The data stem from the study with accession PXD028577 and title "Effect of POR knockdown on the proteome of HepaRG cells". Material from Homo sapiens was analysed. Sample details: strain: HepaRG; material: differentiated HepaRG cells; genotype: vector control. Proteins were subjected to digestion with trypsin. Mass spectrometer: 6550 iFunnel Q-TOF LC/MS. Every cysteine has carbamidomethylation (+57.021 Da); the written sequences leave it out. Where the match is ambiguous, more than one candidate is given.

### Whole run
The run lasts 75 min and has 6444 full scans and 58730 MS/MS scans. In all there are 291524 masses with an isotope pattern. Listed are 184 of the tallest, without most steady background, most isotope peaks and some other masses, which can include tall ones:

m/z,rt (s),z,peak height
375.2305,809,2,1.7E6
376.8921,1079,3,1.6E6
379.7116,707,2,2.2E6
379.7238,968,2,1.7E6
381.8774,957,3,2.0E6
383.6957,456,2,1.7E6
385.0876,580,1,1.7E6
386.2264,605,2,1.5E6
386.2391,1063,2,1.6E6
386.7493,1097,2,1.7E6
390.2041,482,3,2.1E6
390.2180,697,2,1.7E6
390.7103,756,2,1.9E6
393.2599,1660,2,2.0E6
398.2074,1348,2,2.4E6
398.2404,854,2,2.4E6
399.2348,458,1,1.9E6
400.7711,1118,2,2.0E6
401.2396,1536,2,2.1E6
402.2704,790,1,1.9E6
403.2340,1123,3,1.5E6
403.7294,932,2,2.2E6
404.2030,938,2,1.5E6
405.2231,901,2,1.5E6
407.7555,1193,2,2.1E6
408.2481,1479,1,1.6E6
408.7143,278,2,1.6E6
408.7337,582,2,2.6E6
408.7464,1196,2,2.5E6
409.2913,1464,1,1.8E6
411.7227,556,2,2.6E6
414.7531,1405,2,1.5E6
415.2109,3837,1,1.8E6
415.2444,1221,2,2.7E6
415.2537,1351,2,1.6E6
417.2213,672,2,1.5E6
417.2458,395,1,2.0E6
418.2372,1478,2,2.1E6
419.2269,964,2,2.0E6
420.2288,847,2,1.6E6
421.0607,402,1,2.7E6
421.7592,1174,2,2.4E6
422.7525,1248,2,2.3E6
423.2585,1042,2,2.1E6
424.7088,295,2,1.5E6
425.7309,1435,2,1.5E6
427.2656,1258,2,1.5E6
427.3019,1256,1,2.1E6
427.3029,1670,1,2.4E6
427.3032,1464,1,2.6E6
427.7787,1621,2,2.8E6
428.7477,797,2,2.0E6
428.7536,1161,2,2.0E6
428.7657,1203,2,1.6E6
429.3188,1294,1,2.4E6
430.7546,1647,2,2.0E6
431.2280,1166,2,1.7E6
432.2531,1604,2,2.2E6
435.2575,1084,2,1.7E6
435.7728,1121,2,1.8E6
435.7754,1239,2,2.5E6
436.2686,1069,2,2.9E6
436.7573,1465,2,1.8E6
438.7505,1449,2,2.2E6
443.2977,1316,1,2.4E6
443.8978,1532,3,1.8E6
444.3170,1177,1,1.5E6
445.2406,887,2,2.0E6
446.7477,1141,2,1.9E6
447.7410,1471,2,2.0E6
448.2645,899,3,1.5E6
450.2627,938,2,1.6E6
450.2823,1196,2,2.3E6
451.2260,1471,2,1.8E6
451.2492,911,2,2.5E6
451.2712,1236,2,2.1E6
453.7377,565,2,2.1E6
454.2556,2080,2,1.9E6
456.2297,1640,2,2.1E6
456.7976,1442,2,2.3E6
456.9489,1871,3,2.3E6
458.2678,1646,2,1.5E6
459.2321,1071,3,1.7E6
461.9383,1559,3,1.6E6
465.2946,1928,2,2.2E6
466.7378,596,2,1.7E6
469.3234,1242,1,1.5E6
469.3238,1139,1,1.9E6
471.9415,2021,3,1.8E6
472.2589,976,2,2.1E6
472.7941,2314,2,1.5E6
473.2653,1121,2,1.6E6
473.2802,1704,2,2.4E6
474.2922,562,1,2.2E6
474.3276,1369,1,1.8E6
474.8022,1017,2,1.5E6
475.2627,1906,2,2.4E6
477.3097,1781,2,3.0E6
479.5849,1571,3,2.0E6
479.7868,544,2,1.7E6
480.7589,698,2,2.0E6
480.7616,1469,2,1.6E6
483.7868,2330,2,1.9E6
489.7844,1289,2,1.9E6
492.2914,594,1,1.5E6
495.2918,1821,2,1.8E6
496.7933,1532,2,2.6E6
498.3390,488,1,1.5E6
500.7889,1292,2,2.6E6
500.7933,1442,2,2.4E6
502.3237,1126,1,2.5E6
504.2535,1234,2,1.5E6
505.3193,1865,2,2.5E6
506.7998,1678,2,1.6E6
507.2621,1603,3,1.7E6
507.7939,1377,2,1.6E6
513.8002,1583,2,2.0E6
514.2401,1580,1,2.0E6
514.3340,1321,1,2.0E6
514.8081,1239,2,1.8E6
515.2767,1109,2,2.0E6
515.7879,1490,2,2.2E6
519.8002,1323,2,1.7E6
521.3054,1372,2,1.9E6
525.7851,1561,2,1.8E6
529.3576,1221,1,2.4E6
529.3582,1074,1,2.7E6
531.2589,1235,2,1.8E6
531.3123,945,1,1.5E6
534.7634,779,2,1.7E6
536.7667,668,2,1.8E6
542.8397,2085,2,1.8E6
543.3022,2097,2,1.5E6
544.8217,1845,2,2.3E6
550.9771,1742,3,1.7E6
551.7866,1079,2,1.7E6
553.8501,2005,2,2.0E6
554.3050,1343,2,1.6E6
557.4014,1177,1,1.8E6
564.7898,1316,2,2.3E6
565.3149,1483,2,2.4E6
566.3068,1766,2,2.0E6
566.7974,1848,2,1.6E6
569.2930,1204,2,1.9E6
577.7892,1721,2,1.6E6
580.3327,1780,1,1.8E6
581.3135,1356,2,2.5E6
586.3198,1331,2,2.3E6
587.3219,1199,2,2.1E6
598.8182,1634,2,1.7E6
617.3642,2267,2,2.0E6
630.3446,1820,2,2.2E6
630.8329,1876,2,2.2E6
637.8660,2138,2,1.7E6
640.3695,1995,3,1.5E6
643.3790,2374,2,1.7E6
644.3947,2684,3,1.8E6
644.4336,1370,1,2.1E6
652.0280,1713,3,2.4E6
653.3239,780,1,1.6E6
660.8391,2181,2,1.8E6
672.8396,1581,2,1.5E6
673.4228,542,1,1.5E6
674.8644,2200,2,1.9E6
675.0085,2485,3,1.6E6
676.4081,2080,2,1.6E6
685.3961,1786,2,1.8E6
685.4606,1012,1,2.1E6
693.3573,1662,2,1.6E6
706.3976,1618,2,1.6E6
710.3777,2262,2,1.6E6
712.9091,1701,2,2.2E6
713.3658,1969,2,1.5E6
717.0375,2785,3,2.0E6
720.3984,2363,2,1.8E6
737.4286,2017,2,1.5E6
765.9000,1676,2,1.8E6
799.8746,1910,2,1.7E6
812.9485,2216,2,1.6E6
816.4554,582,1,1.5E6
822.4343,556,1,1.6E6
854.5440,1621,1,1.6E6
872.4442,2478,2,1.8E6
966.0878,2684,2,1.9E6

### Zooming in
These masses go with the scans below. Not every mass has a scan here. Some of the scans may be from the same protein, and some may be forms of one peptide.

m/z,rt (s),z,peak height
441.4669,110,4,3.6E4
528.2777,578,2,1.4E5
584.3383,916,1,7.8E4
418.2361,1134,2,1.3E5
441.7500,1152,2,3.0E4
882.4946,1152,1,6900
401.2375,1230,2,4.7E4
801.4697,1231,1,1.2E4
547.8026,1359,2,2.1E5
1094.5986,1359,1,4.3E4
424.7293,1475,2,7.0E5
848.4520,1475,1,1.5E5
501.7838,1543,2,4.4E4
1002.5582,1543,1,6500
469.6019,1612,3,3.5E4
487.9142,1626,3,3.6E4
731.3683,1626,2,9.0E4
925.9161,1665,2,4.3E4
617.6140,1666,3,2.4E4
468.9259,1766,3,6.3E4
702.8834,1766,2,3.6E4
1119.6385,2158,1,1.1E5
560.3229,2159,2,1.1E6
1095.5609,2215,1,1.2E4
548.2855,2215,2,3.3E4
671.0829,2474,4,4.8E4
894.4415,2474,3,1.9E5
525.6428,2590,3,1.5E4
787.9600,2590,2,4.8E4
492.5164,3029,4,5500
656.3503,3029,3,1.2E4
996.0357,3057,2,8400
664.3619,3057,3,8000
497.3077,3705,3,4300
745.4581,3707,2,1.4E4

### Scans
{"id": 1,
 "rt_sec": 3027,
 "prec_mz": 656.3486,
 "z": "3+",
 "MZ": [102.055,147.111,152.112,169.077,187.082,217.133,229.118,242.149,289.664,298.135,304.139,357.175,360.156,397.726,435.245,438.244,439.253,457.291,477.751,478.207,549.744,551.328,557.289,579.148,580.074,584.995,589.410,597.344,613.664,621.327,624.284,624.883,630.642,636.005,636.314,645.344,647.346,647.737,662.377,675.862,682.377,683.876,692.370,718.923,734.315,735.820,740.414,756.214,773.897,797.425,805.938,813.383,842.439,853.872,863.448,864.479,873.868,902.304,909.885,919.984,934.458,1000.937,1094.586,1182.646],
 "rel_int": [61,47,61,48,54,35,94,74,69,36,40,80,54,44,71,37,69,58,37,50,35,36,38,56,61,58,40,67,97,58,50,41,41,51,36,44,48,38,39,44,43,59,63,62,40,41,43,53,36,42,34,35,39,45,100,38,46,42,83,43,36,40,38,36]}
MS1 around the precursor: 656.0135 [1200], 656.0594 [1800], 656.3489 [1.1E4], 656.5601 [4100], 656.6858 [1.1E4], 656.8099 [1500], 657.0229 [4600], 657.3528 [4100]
Peak identities:
- 147.111: y1
- 438.244: y4
- 551.328: y5
- 864.479: y8
- 1094.586: y10
- 683.876: y12 2+
- 740.414: y13 2+
- 805.938: y14 2+
- 863.448: y15 2+
- 919.984: y16 2+
- 613.664: y16 3+
- 242.149: b3
- 357.175: b4
- 842.439: b16 2+
- 797.425: y14-NH3 2+
- 477.751: b9-H2O 2+
- 360.156: int. LDM
- 102.055: imm E
Rank 1: GALDMLTK(+43.01)VMALELGPHK
Est. probability: 85%
Alternatives: none
From: L-xylulose reductase (DCXR, Q7Z4W1)

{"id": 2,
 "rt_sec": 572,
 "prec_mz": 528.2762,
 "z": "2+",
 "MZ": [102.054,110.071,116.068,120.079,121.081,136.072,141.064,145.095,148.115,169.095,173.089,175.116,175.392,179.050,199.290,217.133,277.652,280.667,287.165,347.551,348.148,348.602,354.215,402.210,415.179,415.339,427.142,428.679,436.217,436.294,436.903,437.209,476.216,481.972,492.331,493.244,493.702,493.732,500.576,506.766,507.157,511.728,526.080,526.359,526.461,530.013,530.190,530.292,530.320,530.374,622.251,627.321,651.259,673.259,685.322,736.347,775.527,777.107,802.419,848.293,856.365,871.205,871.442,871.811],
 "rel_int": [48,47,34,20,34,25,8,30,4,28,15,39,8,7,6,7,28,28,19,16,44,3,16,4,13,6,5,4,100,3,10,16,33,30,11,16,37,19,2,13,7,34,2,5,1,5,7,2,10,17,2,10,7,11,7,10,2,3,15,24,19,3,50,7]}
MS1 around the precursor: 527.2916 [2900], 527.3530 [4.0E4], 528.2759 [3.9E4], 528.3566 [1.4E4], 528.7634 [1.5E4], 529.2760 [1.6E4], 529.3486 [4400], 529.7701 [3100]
Peak identities: none
Rank 1: unidentified

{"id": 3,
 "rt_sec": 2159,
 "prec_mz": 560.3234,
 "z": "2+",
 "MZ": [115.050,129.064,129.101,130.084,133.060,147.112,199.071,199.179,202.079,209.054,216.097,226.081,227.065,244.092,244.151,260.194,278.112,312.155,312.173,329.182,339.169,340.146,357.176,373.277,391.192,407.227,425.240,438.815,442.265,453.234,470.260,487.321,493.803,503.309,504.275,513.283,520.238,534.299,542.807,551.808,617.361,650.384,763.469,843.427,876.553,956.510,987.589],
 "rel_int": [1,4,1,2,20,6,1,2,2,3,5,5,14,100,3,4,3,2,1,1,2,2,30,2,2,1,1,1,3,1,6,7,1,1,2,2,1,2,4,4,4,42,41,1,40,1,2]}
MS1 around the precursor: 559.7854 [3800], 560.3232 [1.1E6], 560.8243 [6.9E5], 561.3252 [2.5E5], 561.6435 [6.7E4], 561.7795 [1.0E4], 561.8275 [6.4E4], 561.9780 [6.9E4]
Peak identities:
- 147.112: y1
- 260.194: y2
- 373.277: y3
- 487.321: y4
- 650.384: y5
- 763.469: y6
- 876.553: y7
- 244.092: b2
- 357.176: b3
- 470.260: b4
- 129.101: y1-H2O
- 130.084: y1-NH3
- 987.589: y8-NH3
- 226.081: b2-H2O
- 227.065: b2-NH3
- 339.169: b3-H2O
- 340.146: b3-NH3
- 453.234: b4-NH3
- 843.427: b7-NH3
- 956.510: b8-NH3
- 216.097: a2
- 329.182: a3
- 442.265: a4
- 551.808: p-NH3 2+
- 278.112: int. YN
Rank 1: DQLIYNLLK
Est. probability: 99%
Alternatives: none
From: L-lactate dehydrogenase A chain (LDHA, P00338)

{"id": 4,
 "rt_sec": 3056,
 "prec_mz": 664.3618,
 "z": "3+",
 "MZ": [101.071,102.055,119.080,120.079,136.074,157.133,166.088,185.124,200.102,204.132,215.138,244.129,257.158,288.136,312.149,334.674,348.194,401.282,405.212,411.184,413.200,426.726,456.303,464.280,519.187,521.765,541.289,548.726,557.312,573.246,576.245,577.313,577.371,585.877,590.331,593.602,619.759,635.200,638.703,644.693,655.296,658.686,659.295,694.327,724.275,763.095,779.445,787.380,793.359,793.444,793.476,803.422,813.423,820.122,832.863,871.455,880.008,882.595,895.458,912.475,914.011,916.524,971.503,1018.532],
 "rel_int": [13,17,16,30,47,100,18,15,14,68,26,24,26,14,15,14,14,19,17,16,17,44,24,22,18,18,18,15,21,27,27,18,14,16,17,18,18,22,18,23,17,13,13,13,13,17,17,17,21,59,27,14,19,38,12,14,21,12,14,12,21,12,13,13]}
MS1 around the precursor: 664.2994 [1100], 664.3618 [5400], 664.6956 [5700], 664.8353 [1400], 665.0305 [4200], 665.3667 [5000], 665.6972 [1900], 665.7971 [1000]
Peak identities:
- 204.132: y2
- 464.280: y4
- 577.371: y5
- 793.444: y7
- 185.124: b2
- 541.289: b5
- 971.503: b9
- 895.458: y16-NH3 2+
- 411.184: b4-NH3
- 157.133: a2
- 658.686: p-NH3 3+
- 102.055: imm E
- 120.079: imm F
Rank 1: AIENIDTLTNLESLFLGK
Est. probability: 90%
Alternatives: none
From: Protein phosphatase 1 regulatory subunit 7 (PPP1R7, Q15435)

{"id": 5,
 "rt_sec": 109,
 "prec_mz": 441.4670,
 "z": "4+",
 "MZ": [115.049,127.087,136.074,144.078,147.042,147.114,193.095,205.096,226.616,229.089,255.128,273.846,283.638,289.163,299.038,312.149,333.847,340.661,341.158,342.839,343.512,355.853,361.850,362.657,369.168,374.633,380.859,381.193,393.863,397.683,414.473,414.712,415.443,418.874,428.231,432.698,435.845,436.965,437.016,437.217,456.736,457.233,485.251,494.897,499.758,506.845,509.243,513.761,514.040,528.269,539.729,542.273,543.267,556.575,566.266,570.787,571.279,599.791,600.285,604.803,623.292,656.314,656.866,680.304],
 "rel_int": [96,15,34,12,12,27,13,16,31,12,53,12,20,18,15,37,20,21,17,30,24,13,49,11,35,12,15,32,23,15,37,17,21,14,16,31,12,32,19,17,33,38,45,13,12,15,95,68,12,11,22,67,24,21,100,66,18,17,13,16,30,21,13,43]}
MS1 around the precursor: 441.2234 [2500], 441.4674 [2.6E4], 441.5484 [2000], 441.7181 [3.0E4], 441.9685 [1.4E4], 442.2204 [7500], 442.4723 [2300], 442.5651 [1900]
Peak identities: none
Rank 1: unassigned

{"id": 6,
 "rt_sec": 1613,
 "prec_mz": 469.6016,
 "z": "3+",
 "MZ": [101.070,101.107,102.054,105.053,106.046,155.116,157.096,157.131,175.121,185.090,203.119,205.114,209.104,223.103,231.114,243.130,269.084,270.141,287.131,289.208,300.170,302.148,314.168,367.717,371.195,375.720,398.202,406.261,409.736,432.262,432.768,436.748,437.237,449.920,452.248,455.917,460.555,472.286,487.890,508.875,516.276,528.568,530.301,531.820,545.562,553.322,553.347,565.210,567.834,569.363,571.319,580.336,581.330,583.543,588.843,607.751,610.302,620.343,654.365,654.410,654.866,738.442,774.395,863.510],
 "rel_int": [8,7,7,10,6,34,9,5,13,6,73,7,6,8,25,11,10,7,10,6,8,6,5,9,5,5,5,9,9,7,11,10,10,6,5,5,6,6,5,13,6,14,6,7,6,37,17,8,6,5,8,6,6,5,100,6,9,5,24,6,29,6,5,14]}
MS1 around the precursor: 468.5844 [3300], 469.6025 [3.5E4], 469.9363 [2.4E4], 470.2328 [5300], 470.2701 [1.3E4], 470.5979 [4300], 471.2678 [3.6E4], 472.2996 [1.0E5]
Peak identities:
- 175.121: y1
- 375.720: y6 2+
- 863.510: y7
- 432.262: y7 2+
- 553.322: y9 2+
- 588.843: y10 2+
- 654.365: y11 2+
- 231.114: b2
- 302.148: b3
- 580.336: y10-NH3 2+
- 203.119: a2
- 243.130: int. LE
- 314.168: int. ALE
- 102.054: imm E
- 654.866: y11 2+ iso1
Rank 1: VMALELGPHK(+43.01)IR
Est. probability: 45%
Alternatives: none
From: L-xylulose reductase (DCXR, Q7Z4W1), if the peptide is right

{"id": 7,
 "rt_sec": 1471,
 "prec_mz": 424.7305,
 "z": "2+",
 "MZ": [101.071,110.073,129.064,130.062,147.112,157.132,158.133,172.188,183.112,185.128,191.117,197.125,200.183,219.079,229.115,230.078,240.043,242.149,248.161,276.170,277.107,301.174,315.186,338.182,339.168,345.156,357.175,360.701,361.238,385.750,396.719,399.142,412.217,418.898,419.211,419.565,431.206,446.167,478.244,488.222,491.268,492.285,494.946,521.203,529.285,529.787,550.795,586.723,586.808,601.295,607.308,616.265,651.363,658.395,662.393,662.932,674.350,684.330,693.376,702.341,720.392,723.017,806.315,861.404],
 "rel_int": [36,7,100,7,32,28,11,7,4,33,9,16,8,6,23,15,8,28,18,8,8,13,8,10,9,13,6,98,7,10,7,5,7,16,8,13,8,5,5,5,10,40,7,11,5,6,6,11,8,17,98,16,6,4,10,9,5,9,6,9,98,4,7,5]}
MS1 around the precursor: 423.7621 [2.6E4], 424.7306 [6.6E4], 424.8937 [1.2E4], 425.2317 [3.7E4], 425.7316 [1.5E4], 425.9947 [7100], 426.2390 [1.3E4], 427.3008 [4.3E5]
Relative to scan 1, this peptide measures about 1118.58 Da lighter. Shared peaks include scan 1's b3, b4 and y1. Shifted by that mass, divided by the ion's charge: scan 1's y16 2+ to 360.701 (y6 2+ here).
Peak identities:
- 147.112: y1
- 248.161: y2
- 361.238: y3
- 492.285: y4
- 607.308: y5
- 720.392: y6
- 360.701: y6 2+
- 129.064: b2
- 242.149: b3
- 357.175: b4
- 488.222: b5
- 601.295: b6
- 702.341: b7
- 339.168: b4-H2O
- 684.330: b7-H2O
- 101.071: a2
- 674.350: a7
- 157.132: int. AL-CO
- 185.128: int. AL
Rank 1: GALDMLTK
Est. probability: 99%
Alternatives: none
From: L-xylulose reductase (DCXR, Q7Z4W1)

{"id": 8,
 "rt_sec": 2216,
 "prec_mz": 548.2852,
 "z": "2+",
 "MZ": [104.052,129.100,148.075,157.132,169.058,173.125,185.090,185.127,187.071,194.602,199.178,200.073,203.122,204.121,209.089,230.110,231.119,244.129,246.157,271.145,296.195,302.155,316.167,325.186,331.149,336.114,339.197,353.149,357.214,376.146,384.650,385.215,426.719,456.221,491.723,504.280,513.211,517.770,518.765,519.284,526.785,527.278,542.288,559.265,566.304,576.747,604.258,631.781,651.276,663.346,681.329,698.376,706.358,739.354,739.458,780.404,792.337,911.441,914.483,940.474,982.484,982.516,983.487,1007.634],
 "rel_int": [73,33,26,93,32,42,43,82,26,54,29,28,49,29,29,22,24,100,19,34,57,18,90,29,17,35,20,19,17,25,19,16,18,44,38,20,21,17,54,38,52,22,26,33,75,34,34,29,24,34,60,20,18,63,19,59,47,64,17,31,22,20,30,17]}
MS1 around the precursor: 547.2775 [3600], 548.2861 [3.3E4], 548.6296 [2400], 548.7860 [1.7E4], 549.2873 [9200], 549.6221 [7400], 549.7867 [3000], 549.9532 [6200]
Peak identities:
- 566.304: y4
- 681.329: y5
- 780.404: y6
- 911.441: y7
- 456.221: y7 2+
- 982.484: y8
- 185.127: b2
- 316.167: b3
- 157.132: a2
- 104.052: imm M
Rank 1: IAMVDPFFR
Est. probability: 99%
Alternatives: none
From: Cytochrome P450 2B6 (CYP2B6, P20813)

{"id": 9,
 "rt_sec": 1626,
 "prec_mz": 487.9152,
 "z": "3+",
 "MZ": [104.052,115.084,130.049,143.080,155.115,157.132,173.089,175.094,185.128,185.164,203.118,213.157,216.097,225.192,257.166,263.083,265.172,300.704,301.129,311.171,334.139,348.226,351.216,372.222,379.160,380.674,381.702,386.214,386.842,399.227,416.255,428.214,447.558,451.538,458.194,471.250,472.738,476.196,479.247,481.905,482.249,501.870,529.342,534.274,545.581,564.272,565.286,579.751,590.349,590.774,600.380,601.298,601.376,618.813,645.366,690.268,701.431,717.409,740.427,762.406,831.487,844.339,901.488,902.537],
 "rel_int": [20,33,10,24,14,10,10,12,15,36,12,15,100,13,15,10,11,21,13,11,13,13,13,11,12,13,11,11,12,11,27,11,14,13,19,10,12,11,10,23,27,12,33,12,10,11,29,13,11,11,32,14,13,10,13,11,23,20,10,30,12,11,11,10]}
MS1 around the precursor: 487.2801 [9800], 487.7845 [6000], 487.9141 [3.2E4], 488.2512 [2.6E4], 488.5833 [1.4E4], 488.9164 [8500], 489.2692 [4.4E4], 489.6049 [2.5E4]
Peak identities:
- 416.255: y3
- 529.342: y4
- 265.172: y4 2+
- 600.380: y5
- 701.431: y6
- 351.216: y6 2+
- 901.488: y8
- 216.097: b2
- 690.268: b6
- 399.227: y3-NH3
- 565.286: y10-H2O 2+
- 844.339: b8-H2O
- 481.905: p-H2O 3+
- 482.249: p-NH3 3+
- 104.052: imm M
Rank 1: SQVMDEATALQLR
Est. probability: 99%
Alternatives: none
From: Plectin (PLEC, Q15149)

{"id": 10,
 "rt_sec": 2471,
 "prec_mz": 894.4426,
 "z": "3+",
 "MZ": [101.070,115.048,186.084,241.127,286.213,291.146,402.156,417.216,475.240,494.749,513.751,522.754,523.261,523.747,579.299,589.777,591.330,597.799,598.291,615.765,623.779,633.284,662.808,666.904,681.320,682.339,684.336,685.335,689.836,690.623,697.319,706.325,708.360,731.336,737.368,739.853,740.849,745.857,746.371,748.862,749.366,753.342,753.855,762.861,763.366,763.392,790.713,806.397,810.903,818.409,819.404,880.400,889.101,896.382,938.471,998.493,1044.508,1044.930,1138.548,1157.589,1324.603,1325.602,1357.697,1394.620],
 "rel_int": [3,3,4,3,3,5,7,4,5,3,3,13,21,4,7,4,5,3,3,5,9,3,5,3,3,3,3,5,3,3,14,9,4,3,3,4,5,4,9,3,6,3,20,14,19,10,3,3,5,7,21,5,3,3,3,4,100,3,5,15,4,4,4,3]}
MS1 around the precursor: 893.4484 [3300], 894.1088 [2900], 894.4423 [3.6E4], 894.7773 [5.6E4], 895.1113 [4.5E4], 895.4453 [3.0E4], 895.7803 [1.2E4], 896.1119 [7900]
Peak identities:
- 475.240: y3
- 818.409: y6
- 1044.508: y8
- 522.754: y8 2+
- 1157.589: y9
- 579.299: y9 2+
- 1357.697: y11
- 737.368: b6
- 1138.548: b10
- 598.291: b11 2+
- 1324.603: b12
- 662.808: b12 2+
- 706.325: b13 2+
- 762.861: b14 2+
- 819.404: b15 2+
- 513.751: y8-H2O 2+
- 763.392: y13-H2O 2+
- 589.777: b11-NH3 2+
- 1394.620: b13-NH3
- 697.319: b13-H2O 2+
- 753.855: b14-H2O 2+
- 810.903: b15-NH3 2+
- 101.070: imm Q
- 763.366: b14 2+ iso1
- 1325.602: b12 iso1
Rank 1: FPHLQNCLAGGESLLPETLENWR
Est. probability: 90%
Alternatives: none
From: Acyl-coenzyme A synthetase ACSM2B, mitochondrial (ACSM2B, Q68CK6)

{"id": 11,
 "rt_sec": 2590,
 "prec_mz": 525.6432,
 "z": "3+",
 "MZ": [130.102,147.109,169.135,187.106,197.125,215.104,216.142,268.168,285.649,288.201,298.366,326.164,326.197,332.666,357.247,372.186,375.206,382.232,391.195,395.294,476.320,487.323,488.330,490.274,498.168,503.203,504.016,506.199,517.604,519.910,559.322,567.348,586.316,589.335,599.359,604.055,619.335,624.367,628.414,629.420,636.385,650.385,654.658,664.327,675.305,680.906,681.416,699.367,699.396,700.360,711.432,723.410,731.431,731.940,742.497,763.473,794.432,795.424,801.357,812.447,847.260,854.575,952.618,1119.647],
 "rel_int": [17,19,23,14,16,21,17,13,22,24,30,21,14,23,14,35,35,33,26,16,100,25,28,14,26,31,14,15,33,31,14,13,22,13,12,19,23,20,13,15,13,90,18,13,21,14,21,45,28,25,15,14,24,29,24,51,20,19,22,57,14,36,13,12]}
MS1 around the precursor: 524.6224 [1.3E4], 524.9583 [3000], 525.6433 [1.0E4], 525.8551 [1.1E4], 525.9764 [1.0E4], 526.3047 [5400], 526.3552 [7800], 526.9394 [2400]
Relative to scan 3, the neutral mass is about 455.28 Da heavier. Shared peaks include scan 3's y4, y5 and y6. Shifted by that mass: that scan's b2 to 699.367 (b6 here), b3 to 812.447 (b7 here).
Peak identities:
- 487.323: y4
- 650.385: y5
- 763.473: y6
- 382.232: y6 2+
- 1119.647: y9
- 624.367: y10 2+
- 680.906: y11 2+
- 731.431: y12 2+
- 215.104: b2
- 699.367: b6
- 812.447: b7
- 794.432: b7-H2O
- 795.424: b7-NH3
- 187.106: a2
- 372.186: int. KDQ
- 391.195: int. IYN
Rank 1: (+42.01)-ATLKDQLIYNLLK
Est. probability: 99%
Alternatives: none
From: L-lactate dehydrogenase A chain (LDHA, P00338)

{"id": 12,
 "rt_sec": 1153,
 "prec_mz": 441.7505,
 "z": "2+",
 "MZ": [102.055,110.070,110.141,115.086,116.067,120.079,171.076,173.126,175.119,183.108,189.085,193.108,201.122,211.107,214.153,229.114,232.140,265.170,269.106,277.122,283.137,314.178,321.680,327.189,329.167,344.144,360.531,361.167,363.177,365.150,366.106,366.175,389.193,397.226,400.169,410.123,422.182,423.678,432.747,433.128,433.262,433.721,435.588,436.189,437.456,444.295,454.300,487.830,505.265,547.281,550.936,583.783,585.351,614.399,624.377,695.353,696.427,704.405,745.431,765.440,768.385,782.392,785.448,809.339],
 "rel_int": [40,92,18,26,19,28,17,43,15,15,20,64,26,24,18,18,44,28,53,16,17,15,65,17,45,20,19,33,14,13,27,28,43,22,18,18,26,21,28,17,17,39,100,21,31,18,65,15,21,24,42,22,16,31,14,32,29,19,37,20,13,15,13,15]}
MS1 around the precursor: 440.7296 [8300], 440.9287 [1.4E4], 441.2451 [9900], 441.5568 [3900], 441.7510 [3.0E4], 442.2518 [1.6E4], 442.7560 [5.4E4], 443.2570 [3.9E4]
Peak identities:
- 175.119: y1
- 232.140: y2
- 444.295: y4
- 614.399: y6
- 745.431: y7
- 269.106: b2
- 314.178: y3-NH3
- 211.107: b4-H2O 2+
- 432.747: p-H2O 2+
- 110.070: imm H
Rank 1: HMGLLVGR
Est. probability: 99%
Alternatives: none
From: Alanine--glyoxylate aminotransferase 2, mitochondrial (AGXT2, Q9BYV1)

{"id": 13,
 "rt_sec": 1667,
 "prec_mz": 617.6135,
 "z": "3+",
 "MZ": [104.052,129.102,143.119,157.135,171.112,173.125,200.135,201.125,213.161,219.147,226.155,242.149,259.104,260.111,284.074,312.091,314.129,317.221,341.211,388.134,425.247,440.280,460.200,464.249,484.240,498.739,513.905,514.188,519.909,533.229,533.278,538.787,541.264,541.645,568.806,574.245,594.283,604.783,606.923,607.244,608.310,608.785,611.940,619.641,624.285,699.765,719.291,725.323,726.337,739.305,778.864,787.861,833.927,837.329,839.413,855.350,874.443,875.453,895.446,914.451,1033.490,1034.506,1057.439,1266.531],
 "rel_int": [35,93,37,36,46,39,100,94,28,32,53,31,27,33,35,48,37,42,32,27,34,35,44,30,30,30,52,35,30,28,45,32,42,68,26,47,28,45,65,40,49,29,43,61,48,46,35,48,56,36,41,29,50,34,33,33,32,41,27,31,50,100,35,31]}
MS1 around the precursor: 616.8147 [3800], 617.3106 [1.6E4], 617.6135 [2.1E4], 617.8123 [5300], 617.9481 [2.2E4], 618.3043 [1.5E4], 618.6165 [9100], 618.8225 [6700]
Peak identities:
- 464.249: y4
- 624.285: y5
- 725.323: y6
- 895.446: y8
- 498.739: y9 2+
- 787.861: y14 2+
- 855.350: b7
- 129.102: y1-H2O
- 604.783: y11-H2O 2+
- 778.864: y14-H2O 2+
- 259.104: b2-H2O
- 607.244: b5-H2O
- 837.329: b7-H2O
- 611.940: p-NH3 3+
- 104.052: imm M
Rank 1: EFYGQTETGLTCMVSK
Est. probability: 90%
Alternatives: none
From: Acyl-coenzyme A synthetase ACSM2B, mitochondrial (ACSM2B, Q68CK6)

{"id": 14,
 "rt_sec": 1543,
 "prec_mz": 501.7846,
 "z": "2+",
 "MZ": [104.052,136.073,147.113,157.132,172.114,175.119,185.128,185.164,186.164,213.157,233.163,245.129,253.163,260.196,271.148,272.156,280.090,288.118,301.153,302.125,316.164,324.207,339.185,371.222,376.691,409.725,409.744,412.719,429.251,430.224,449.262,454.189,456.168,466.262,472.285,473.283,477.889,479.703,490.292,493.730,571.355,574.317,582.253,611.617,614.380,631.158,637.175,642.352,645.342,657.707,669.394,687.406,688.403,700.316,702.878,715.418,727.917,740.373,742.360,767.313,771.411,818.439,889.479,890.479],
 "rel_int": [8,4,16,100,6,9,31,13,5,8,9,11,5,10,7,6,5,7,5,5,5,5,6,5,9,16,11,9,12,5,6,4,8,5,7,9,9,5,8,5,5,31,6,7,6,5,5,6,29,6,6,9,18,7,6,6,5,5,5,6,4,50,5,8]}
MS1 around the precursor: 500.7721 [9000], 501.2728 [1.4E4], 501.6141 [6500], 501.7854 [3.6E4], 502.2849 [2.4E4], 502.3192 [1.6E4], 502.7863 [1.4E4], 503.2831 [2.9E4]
Peak identities:
- 147.113: y1
- 574.317: y5
- 687.406: y6
- 818.439: y7
- 409.725: y7 2+
- 466.262: y8 2+
- 185.128: b2
- 316.164: b3
- 429.251: b4
- 669.394: y6-H2O
- 157.132: a2
- 245.129: int. IM
- 104.052: imm M
Rank 1: AIMLLEGQK
Est. probability: 99%
Alternatives: none
From: Epimerase family protein SDR39U1 (SDR39U1, Q9NRG7)

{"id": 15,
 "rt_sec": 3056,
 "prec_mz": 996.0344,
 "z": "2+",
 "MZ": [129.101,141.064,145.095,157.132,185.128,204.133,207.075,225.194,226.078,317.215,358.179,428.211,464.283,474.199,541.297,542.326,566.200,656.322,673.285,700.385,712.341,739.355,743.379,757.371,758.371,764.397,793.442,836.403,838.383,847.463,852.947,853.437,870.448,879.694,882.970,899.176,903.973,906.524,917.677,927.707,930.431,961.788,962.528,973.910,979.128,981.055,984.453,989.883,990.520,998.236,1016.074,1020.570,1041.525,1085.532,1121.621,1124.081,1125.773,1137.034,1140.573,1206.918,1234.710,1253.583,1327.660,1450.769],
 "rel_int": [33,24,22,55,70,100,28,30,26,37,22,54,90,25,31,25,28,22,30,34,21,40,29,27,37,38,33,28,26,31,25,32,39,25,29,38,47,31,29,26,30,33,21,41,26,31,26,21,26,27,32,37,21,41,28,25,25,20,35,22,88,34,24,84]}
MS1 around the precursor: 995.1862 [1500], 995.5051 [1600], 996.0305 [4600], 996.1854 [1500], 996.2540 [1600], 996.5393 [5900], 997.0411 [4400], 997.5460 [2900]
The same neutral mass as scan 4, at another charge and at about the same time. Shared peaks include scan 4's b2, b5, y2, y4 and y7.
Peak identities:
- 204.133: y2
- 317.215: y3
- 464.283: y4
- 793.442: y7
- 906.524: y8
- 1020.570: y9
- 1121.621: y10
- 1234.710: y11
- 1450.769: y13
- 903.973: y16 2+
- 185.128: b2
- 428.211: b4
- 541.297: b5
- 656.322: b6
- 757.371: b7
- 870.448: b8
- 1085.532: b10
- 1327.660: b12
- 129.101: y1-H2O
- 739.355: b7-H2O
- 853.437: b8-NH3
- 157.132: a2
Rank 1: AIENIDTLTNLESLFLGK
Est. probability: 99%
Alternatives: none
From: Protein phosphatase 1 regulatory subunit 7 (PPP1R7, Q15435)

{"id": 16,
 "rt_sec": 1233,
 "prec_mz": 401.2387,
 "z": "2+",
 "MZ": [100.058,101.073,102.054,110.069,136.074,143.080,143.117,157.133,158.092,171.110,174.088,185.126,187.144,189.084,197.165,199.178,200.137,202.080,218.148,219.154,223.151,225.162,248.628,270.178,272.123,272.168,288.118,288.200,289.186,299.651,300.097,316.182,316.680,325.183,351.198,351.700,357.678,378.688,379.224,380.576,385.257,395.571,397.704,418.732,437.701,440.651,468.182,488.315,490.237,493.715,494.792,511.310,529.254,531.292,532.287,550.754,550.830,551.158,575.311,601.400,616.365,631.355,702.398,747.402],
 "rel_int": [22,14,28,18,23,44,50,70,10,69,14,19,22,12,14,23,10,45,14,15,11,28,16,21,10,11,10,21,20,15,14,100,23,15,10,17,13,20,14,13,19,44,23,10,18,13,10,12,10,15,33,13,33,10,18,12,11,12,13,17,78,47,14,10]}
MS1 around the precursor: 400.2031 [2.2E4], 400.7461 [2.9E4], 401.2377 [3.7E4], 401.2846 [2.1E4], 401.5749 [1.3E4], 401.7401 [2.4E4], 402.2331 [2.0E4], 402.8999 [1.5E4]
Peak identities:
- 272.168: y2
- 385.257: y3
- 532.287: y4
- 631.355: y5
- 316.182: y5 2+
- 702.398: y6
- 351.700: y6 2+
- 171.110: b2
- 270.178: b3
- 158.092: y1-NH3
- 143.117: a2
Rank 1: VAVM(+15.99)LPR
Est. probability: 90%
Alternatives: none
From: Acyl-coenzyme A synthetase ACSM2B, mitochondrial (ACSM2B, Q68CK6)

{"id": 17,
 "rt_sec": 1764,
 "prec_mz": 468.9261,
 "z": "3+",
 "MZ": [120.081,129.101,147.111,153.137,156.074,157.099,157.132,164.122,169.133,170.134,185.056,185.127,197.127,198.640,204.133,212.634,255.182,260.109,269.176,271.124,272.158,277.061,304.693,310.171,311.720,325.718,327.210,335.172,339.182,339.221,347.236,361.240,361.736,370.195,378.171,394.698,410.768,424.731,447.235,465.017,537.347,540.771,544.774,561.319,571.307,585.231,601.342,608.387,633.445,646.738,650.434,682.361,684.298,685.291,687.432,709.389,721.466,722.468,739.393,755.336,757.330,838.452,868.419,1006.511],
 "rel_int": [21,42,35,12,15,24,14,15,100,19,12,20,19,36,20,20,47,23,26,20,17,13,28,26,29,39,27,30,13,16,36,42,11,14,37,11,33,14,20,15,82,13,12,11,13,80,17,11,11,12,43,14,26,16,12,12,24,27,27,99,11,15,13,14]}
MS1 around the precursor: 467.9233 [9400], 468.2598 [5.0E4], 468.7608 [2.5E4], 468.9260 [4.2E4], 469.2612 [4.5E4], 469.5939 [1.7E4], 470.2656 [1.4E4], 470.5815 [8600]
Peak identities:
- 147.111: y1
- 310.171: y2
- 585.231: y4
- 684.298: y5
- 755.336: y6
- 378.171: y6 2+
- 868.419: y7
- 327.210: b3
- 212.634: b4 2+
- 537.347: b5
- 269.176: b5 2+
- 650.434: b6
- 325.718: b6 2+
- 721.466: b7
- 361.240: b7 2+
- 410.768: b8 2+
- 129.101: y1-H2O
- 157.132: int. LA-CO
- 185.127: int. LA
Rank 1: GRLPLLAVCDYK
Est. probability: 99%
Alternatives: none
From: Plectin (PLEC, Q15149)

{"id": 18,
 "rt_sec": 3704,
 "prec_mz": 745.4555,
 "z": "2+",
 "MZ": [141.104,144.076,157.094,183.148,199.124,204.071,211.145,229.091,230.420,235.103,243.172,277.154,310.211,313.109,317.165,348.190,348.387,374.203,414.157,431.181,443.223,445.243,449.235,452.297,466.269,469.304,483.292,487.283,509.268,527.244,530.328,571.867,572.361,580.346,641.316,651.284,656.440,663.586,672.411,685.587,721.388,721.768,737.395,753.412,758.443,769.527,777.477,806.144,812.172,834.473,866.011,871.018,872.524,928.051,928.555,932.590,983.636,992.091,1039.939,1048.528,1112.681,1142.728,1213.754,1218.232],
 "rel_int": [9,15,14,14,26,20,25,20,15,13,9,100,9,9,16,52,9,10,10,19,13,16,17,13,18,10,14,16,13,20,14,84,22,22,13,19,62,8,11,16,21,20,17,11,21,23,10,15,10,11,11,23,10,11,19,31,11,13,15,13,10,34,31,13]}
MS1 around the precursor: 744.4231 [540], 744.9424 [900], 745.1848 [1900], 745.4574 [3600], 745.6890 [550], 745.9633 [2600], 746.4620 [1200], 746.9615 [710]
Peak identities:
- 656.440: y6
- 769.527: y7
- 932.590: y8
- 1142.728: y10
- 571.867: y10 2+
- 1213.754: y11
- 277.154: b2
- 348.190: b3
- 445.243: b4
- 721.388: b6
- 834.473: b7
- 374.203: int. PLY
Rank 1: IYAPLYLIAAILR
Est. probability: 99%
Alternatives: none
From: Transmembrane protein 135 (TMEM135, Q86UB9)

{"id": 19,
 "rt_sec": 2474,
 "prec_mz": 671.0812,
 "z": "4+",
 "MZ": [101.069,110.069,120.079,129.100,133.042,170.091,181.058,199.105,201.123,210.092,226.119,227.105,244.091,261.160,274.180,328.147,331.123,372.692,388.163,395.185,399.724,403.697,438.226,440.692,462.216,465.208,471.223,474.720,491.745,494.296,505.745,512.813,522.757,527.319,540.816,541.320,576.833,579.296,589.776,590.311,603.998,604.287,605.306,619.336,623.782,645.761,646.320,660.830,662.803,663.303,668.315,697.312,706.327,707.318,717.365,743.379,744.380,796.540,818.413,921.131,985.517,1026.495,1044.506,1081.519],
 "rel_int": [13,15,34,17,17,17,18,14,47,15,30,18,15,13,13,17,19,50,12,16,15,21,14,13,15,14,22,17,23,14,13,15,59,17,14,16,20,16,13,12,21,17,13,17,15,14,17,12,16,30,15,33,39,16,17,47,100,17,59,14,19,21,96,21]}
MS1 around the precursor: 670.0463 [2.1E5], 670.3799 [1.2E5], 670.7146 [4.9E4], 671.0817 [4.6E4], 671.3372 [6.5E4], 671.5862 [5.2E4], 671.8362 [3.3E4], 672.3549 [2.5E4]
Same neutral mass as scan 10, at another charge and at about the same time. Recurring here: scan 10's b12 2+, b13 2+, y6, y8, y8 2+ and y9 2+.
Peak identities:
- 604.287: y4
- 717.365: y5
- 818.413: y6
- 1044.506: y8
- 522.757: y8 2+
- 579.296: y9 2+
- 505.745: b8 2+
- 1081.519: b9
- 662.803: b12 2+
- 706.327: b13 2+
- 1026.495: y8-H2O
- 440.692: b7-NH3 2+
- 589.776: b11-NH3 2+
- 697.312: b13-H2O 2+
- 244.091: int. GGE
- 328.147: int. PET
- 331.123: int. GGES
- 388.163: int. NCL
- 101.069: imm Q
- 110.069: imm H
- 120.079: imm F
- 133.042: imm C(cam)
Rank 1: FPHLQNCLAGGESLLPETLENWR
Est. probability: 90%
Alternatives: none
From: Acyl-coenzyme A synthetase ACSM2B, mitochondrial (ACSM2B, Q68CK6)

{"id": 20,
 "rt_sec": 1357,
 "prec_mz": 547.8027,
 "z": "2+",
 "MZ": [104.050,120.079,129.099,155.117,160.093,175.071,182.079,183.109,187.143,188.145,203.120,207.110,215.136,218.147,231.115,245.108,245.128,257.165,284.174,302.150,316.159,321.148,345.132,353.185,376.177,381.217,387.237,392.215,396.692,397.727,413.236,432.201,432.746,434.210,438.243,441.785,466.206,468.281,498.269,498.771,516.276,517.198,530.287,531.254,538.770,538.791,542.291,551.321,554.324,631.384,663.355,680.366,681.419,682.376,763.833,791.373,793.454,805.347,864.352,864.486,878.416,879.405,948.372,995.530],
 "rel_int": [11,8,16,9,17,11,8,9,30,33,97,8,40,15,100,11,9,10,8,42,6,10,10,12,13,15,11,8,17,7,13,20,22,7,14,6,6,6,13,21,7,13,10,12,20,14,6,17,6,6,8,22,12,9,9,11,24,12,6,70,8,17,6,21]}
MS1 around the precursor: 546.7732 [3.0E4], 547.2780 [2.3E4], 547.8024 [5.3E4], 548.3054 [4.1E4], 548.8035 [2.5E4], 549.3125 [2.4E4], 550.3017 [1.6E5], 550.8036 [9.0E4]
Relative to scan 1, this peptide measures about 872.43 Da lighter. The peaks in common include scan 1's y4, y5 and y8.
Peak identities:
- 284.174: y2
- 381.217: y3
- 438.243: y4
- 551.321: y5
- 680.366: y6
- 793.454: y7
- 864.486: y8
- 432.746: y8 2+
- 995.530: y9
- 498.269: y9 2+
- 231.115: b2
- 302.150: b3
- 203.120: a2
- 538.791: p-H2O 2+
- 413.236: int. LELG
- 104.050: imm M
Rank 1: VMALELGPHK
Est. probability: 99%
Alternatives: none
From: L-xylulose reductase (DCXR, Q7Z4W1)

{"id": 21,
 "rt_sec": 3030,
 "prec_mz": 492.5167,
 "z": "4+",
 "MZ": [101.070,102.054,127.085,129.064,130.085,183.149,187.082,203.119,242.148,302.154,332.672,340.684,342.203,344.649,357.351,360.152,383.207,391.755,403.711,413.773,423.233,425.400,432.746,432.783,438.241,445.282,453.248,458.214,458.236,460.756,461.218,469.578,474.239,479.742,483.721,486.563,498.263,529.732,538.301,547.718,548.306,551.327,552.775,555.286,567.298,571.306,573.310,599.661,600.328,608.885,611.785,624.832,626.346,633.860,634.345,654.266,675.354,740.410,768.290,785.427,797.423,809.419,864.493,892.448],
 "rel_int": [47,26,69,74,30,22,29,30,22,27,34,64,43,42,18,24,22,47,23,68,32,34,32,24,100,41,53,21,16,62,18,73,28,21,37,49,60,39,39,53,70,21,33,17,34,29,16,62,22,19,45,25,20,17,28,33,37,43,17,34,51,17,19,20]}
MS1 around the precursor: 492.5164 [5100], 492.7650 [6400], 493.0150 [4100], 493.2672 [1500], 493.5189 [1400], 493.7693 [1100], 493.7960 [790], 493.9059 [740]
Peak identities:
- 438.241: y4
- 551.327: y5
- 340.684: y6 2+
- 864.493: y8
- 432.746: y8 2+
- 498.263: y9 2+
- 740.410: y13 2+
- 129.064: b2
- 242.148: b3
- 130.085: y1-NH3
- 624.832: y11-NH3 2+
- 675.354: y12-NH3 2+
- 797.423: y14-NH3 2+
- 101.070: a2
- 360.152: int. LDM
- 102.054: imm E
Rank 1: GALDMLTK(+43.01)VMALELGPHK
Est. probability: 35%
Alternatives: none
From: L-xylulose reductase (DCXR, Q7Z4W1), if the peptide is right

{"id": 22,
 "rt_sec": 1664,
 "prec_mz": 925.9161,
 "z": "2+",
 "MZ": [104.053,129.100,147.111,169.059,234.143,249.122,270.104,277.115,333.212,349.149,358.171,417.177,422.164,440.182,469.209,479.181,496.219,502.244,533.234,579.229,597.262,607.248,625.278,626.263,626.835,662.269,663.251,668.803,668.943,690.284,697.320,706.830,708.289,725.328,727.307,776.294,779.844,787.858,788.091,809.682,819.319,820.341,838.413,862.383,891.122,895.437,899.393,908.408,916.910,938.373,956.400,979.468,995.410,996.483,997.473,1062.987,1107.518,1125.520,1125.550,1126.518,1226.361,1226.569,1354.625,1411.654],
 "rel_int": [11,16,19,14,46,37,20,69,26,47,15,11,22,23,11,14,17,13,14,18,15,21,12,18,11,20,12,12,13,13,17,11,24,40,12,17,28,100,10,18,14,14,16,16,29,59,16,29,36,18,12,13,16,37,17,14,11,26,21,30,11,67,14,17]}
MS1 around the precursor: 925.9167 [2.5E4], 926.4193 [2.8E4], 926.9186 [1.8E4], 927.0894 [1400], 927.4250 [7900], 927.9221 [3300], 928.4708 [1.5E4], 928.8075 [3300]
Same neutral mass as scan 13, in a different charge state and at about the same time. The peaks in common include scan 13's y6, y8 and y14 2+.
Peak identities:
- 147.111: y1
- 234.143: y2
- 333.212: y3
- 725.328: y6
- 838.413: y7
- 895.437: y8
- 996.483: y9
- 1125.520: y10
- 1226.569: y11
- 1354.625: y12
- 1411.654: y13
- 787.858: y14 2+
- 277.115: b2
- 440.182: b3
- 956.400: b8
- 979.468: y9-NH3
- 1107.518: y10-H2O
- 668.803: y12-H2O 2+
- 697.320: y13-H2O 2+
- 422.164: b3-H2O
- 607.248: b5-H2O
- 708.289: b6-H2O
- 938.373: b8-H2O
- 995.410: b9-H2O
- 249.122: a2
- 916.910: p-H2O 2+
- 349.149: int. YGQ
- 496.219: int. FYGQ
- 104.053: imm M
- 1126.518: y10 iso1
Rank 1: EFYGQTETGLTCMVSK
Est. probability: 99%
Alternatives: none
From: Acyl-coenzyme A synthetase ACSM2B, mitochondrial (ACSM2B, Q68CK6)

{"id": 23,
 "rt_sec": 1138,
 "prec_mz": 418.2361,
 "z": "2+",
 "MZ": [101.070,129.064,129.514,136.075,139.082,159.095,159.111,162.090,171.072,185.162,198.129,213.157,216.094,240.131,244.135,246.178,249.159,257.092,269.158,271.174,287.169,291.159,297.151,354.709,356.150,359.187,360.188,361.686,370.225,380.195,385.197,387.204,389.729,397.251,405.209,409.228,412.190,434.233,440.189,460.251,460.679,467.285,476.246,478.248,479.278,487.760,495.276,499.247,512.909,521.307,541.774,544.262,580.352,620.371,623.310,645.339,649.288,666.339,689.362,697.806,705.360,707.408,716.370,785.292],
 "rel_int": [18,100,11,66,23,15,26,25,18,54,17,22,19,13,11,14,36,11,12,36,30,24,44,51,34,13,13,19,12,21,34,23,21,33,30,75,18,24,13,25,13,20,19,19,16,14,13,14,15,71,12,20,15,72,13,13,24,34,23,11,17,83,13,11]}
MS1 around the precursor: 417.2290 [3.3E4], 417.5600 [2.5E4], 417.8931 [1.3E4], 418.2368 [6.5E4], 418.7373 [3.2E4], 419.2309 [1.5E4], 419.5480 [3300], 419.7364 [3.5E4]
Peak identities:
- 246.178: y2
- 521.307: y4
- 620.371: y5
- 707.408: y6
- 389.729: y7 2+
- 129.064: b2
- 216.094: b3
- 689.362: b7
- 297.151: b4-H2O
- 101.070: a2
- 409.228: p-H2O 2+
- 405.209: int. ASVF
Rank 1: GASVFQVK
Est. probability: 99%
Alternatives: none
From: m-AAA protease-interacting protein 1, mitochondrial (MAIP1, Q8WWC4)

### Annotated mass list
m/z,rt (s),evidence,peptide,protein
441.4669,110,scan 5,not assigned,-
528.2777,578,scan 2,not assigned,-
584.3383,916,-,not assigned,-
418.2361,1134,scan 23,GASVFQVK,MAIP1
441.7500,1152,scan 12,HMGLLVGR,AGXT2
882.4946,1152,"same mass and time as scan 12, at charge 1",HMGLLVGR,AGXT2
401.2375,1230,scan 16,VAVM(+15.99)LPR,ACSM2B
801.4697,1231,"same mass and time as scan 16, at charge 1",VAVM(+15.99)LPR,ACSM2B
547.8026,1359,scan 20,VMALELGPHK,DCXR
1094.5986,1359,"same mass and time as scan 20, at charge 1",VMALELGPHK,DCXR
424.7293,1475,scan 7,GALDMLTK,DCXR
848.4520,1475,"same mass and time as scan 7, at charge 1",GALDMLTK,DCXR
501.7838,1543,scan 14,AIMLLEGQK,SDR39U1
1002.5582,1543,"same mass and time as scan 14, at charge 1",AIMLLEGQK,SDR39U1
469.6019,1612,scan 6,VMALELGPHK(+43.01)IR (only a guess),"DCXR, if the peptide is right"
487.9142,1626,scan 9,SQVMDEATALQLR,PLEC
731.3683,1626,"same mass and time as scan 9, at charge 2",SQVMDEATALQLR,PLEC
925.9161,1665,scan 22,EFYGQTETGLTCMVSK,ACSM2B
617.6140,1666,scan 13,EFYGQTETGLTCMVSK,ACSM2B
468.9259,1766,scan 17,GRLPLLAVCDYK,PLEC
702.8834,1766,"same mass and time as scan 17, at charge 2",GRLPLLAVCDYK,PLEC
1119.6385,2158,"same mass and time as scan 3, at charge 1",DQLIYNLLK,LDHA
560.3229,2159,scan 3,DQLIYNLLK,LDHA
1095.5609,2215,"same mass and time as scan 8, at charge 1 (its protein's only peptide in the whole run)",IAMVDPFFR,CYP2B6 (rests on one peptide)
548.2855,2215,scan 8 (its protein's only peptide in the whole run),IAMVDPFFR,CYP2B6 (rests on one peptide)
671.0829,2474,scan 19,FPHLQNCLAGGESLLPETLENWR,ACSM2B
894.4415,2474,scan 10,FPHLQNCLAGGESLLPETLENWR,ACSM2B
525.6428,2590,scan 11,(+42.01)-ATLKDQLIYNLLK,LDHA
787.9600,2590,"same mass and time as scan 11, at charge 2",(+42.01)-ATLKDQLIYNLLK,LDHA
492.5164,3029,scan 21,GALDMLTK(+43.01)VMALELGPHK (only a guess),"DCXR, if the peptide is right"
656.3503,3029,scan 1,GALDMLTK(+43.01)VMALELGPHK,DCXR
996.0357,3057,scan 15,AIENIDTLTNLESLFLGK,PPP1R7
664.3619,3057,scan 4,AIENIDTLTNLESLFLGK,PPP1R7
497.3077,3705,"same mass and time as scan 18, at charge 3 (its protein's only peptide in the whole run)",IYAPLYLIAAILR,TMEM135 (rests on one peptide)
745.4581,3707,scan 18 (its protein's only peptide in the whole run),IYAPLYLIAAILR,TMEM135 (rests on one peptide)

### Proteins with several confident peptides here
- Scans 1, 7 and 20: 3 peptides of L-xylulose reductase (DCXR, Q7Z4W1). These scans cover residues 154-171 of its 244 residues. Scans 6 and 21 may belong here too.
- Scans 3 and 11: 2 peptides of L-lactate dehydrogenase A chain (LDHA, P00338). These scans cover residues 2-14 of its 332 residues.
- Scans 9 and 17: 2 peptides of Plectin (PLEC, Q15149). These scans cover residues 942-953 and 4037-4049 of its 4684 residues.
- Scans 10, 13, 16, 19 and 22: 3 peptides of Acyl-coenzyme A synthetase ACSM2B, mitochondrial (ACSM2B, Q68CK6). These scans cover residues 109-115, 328-350 and 359-374 of its 577 residues.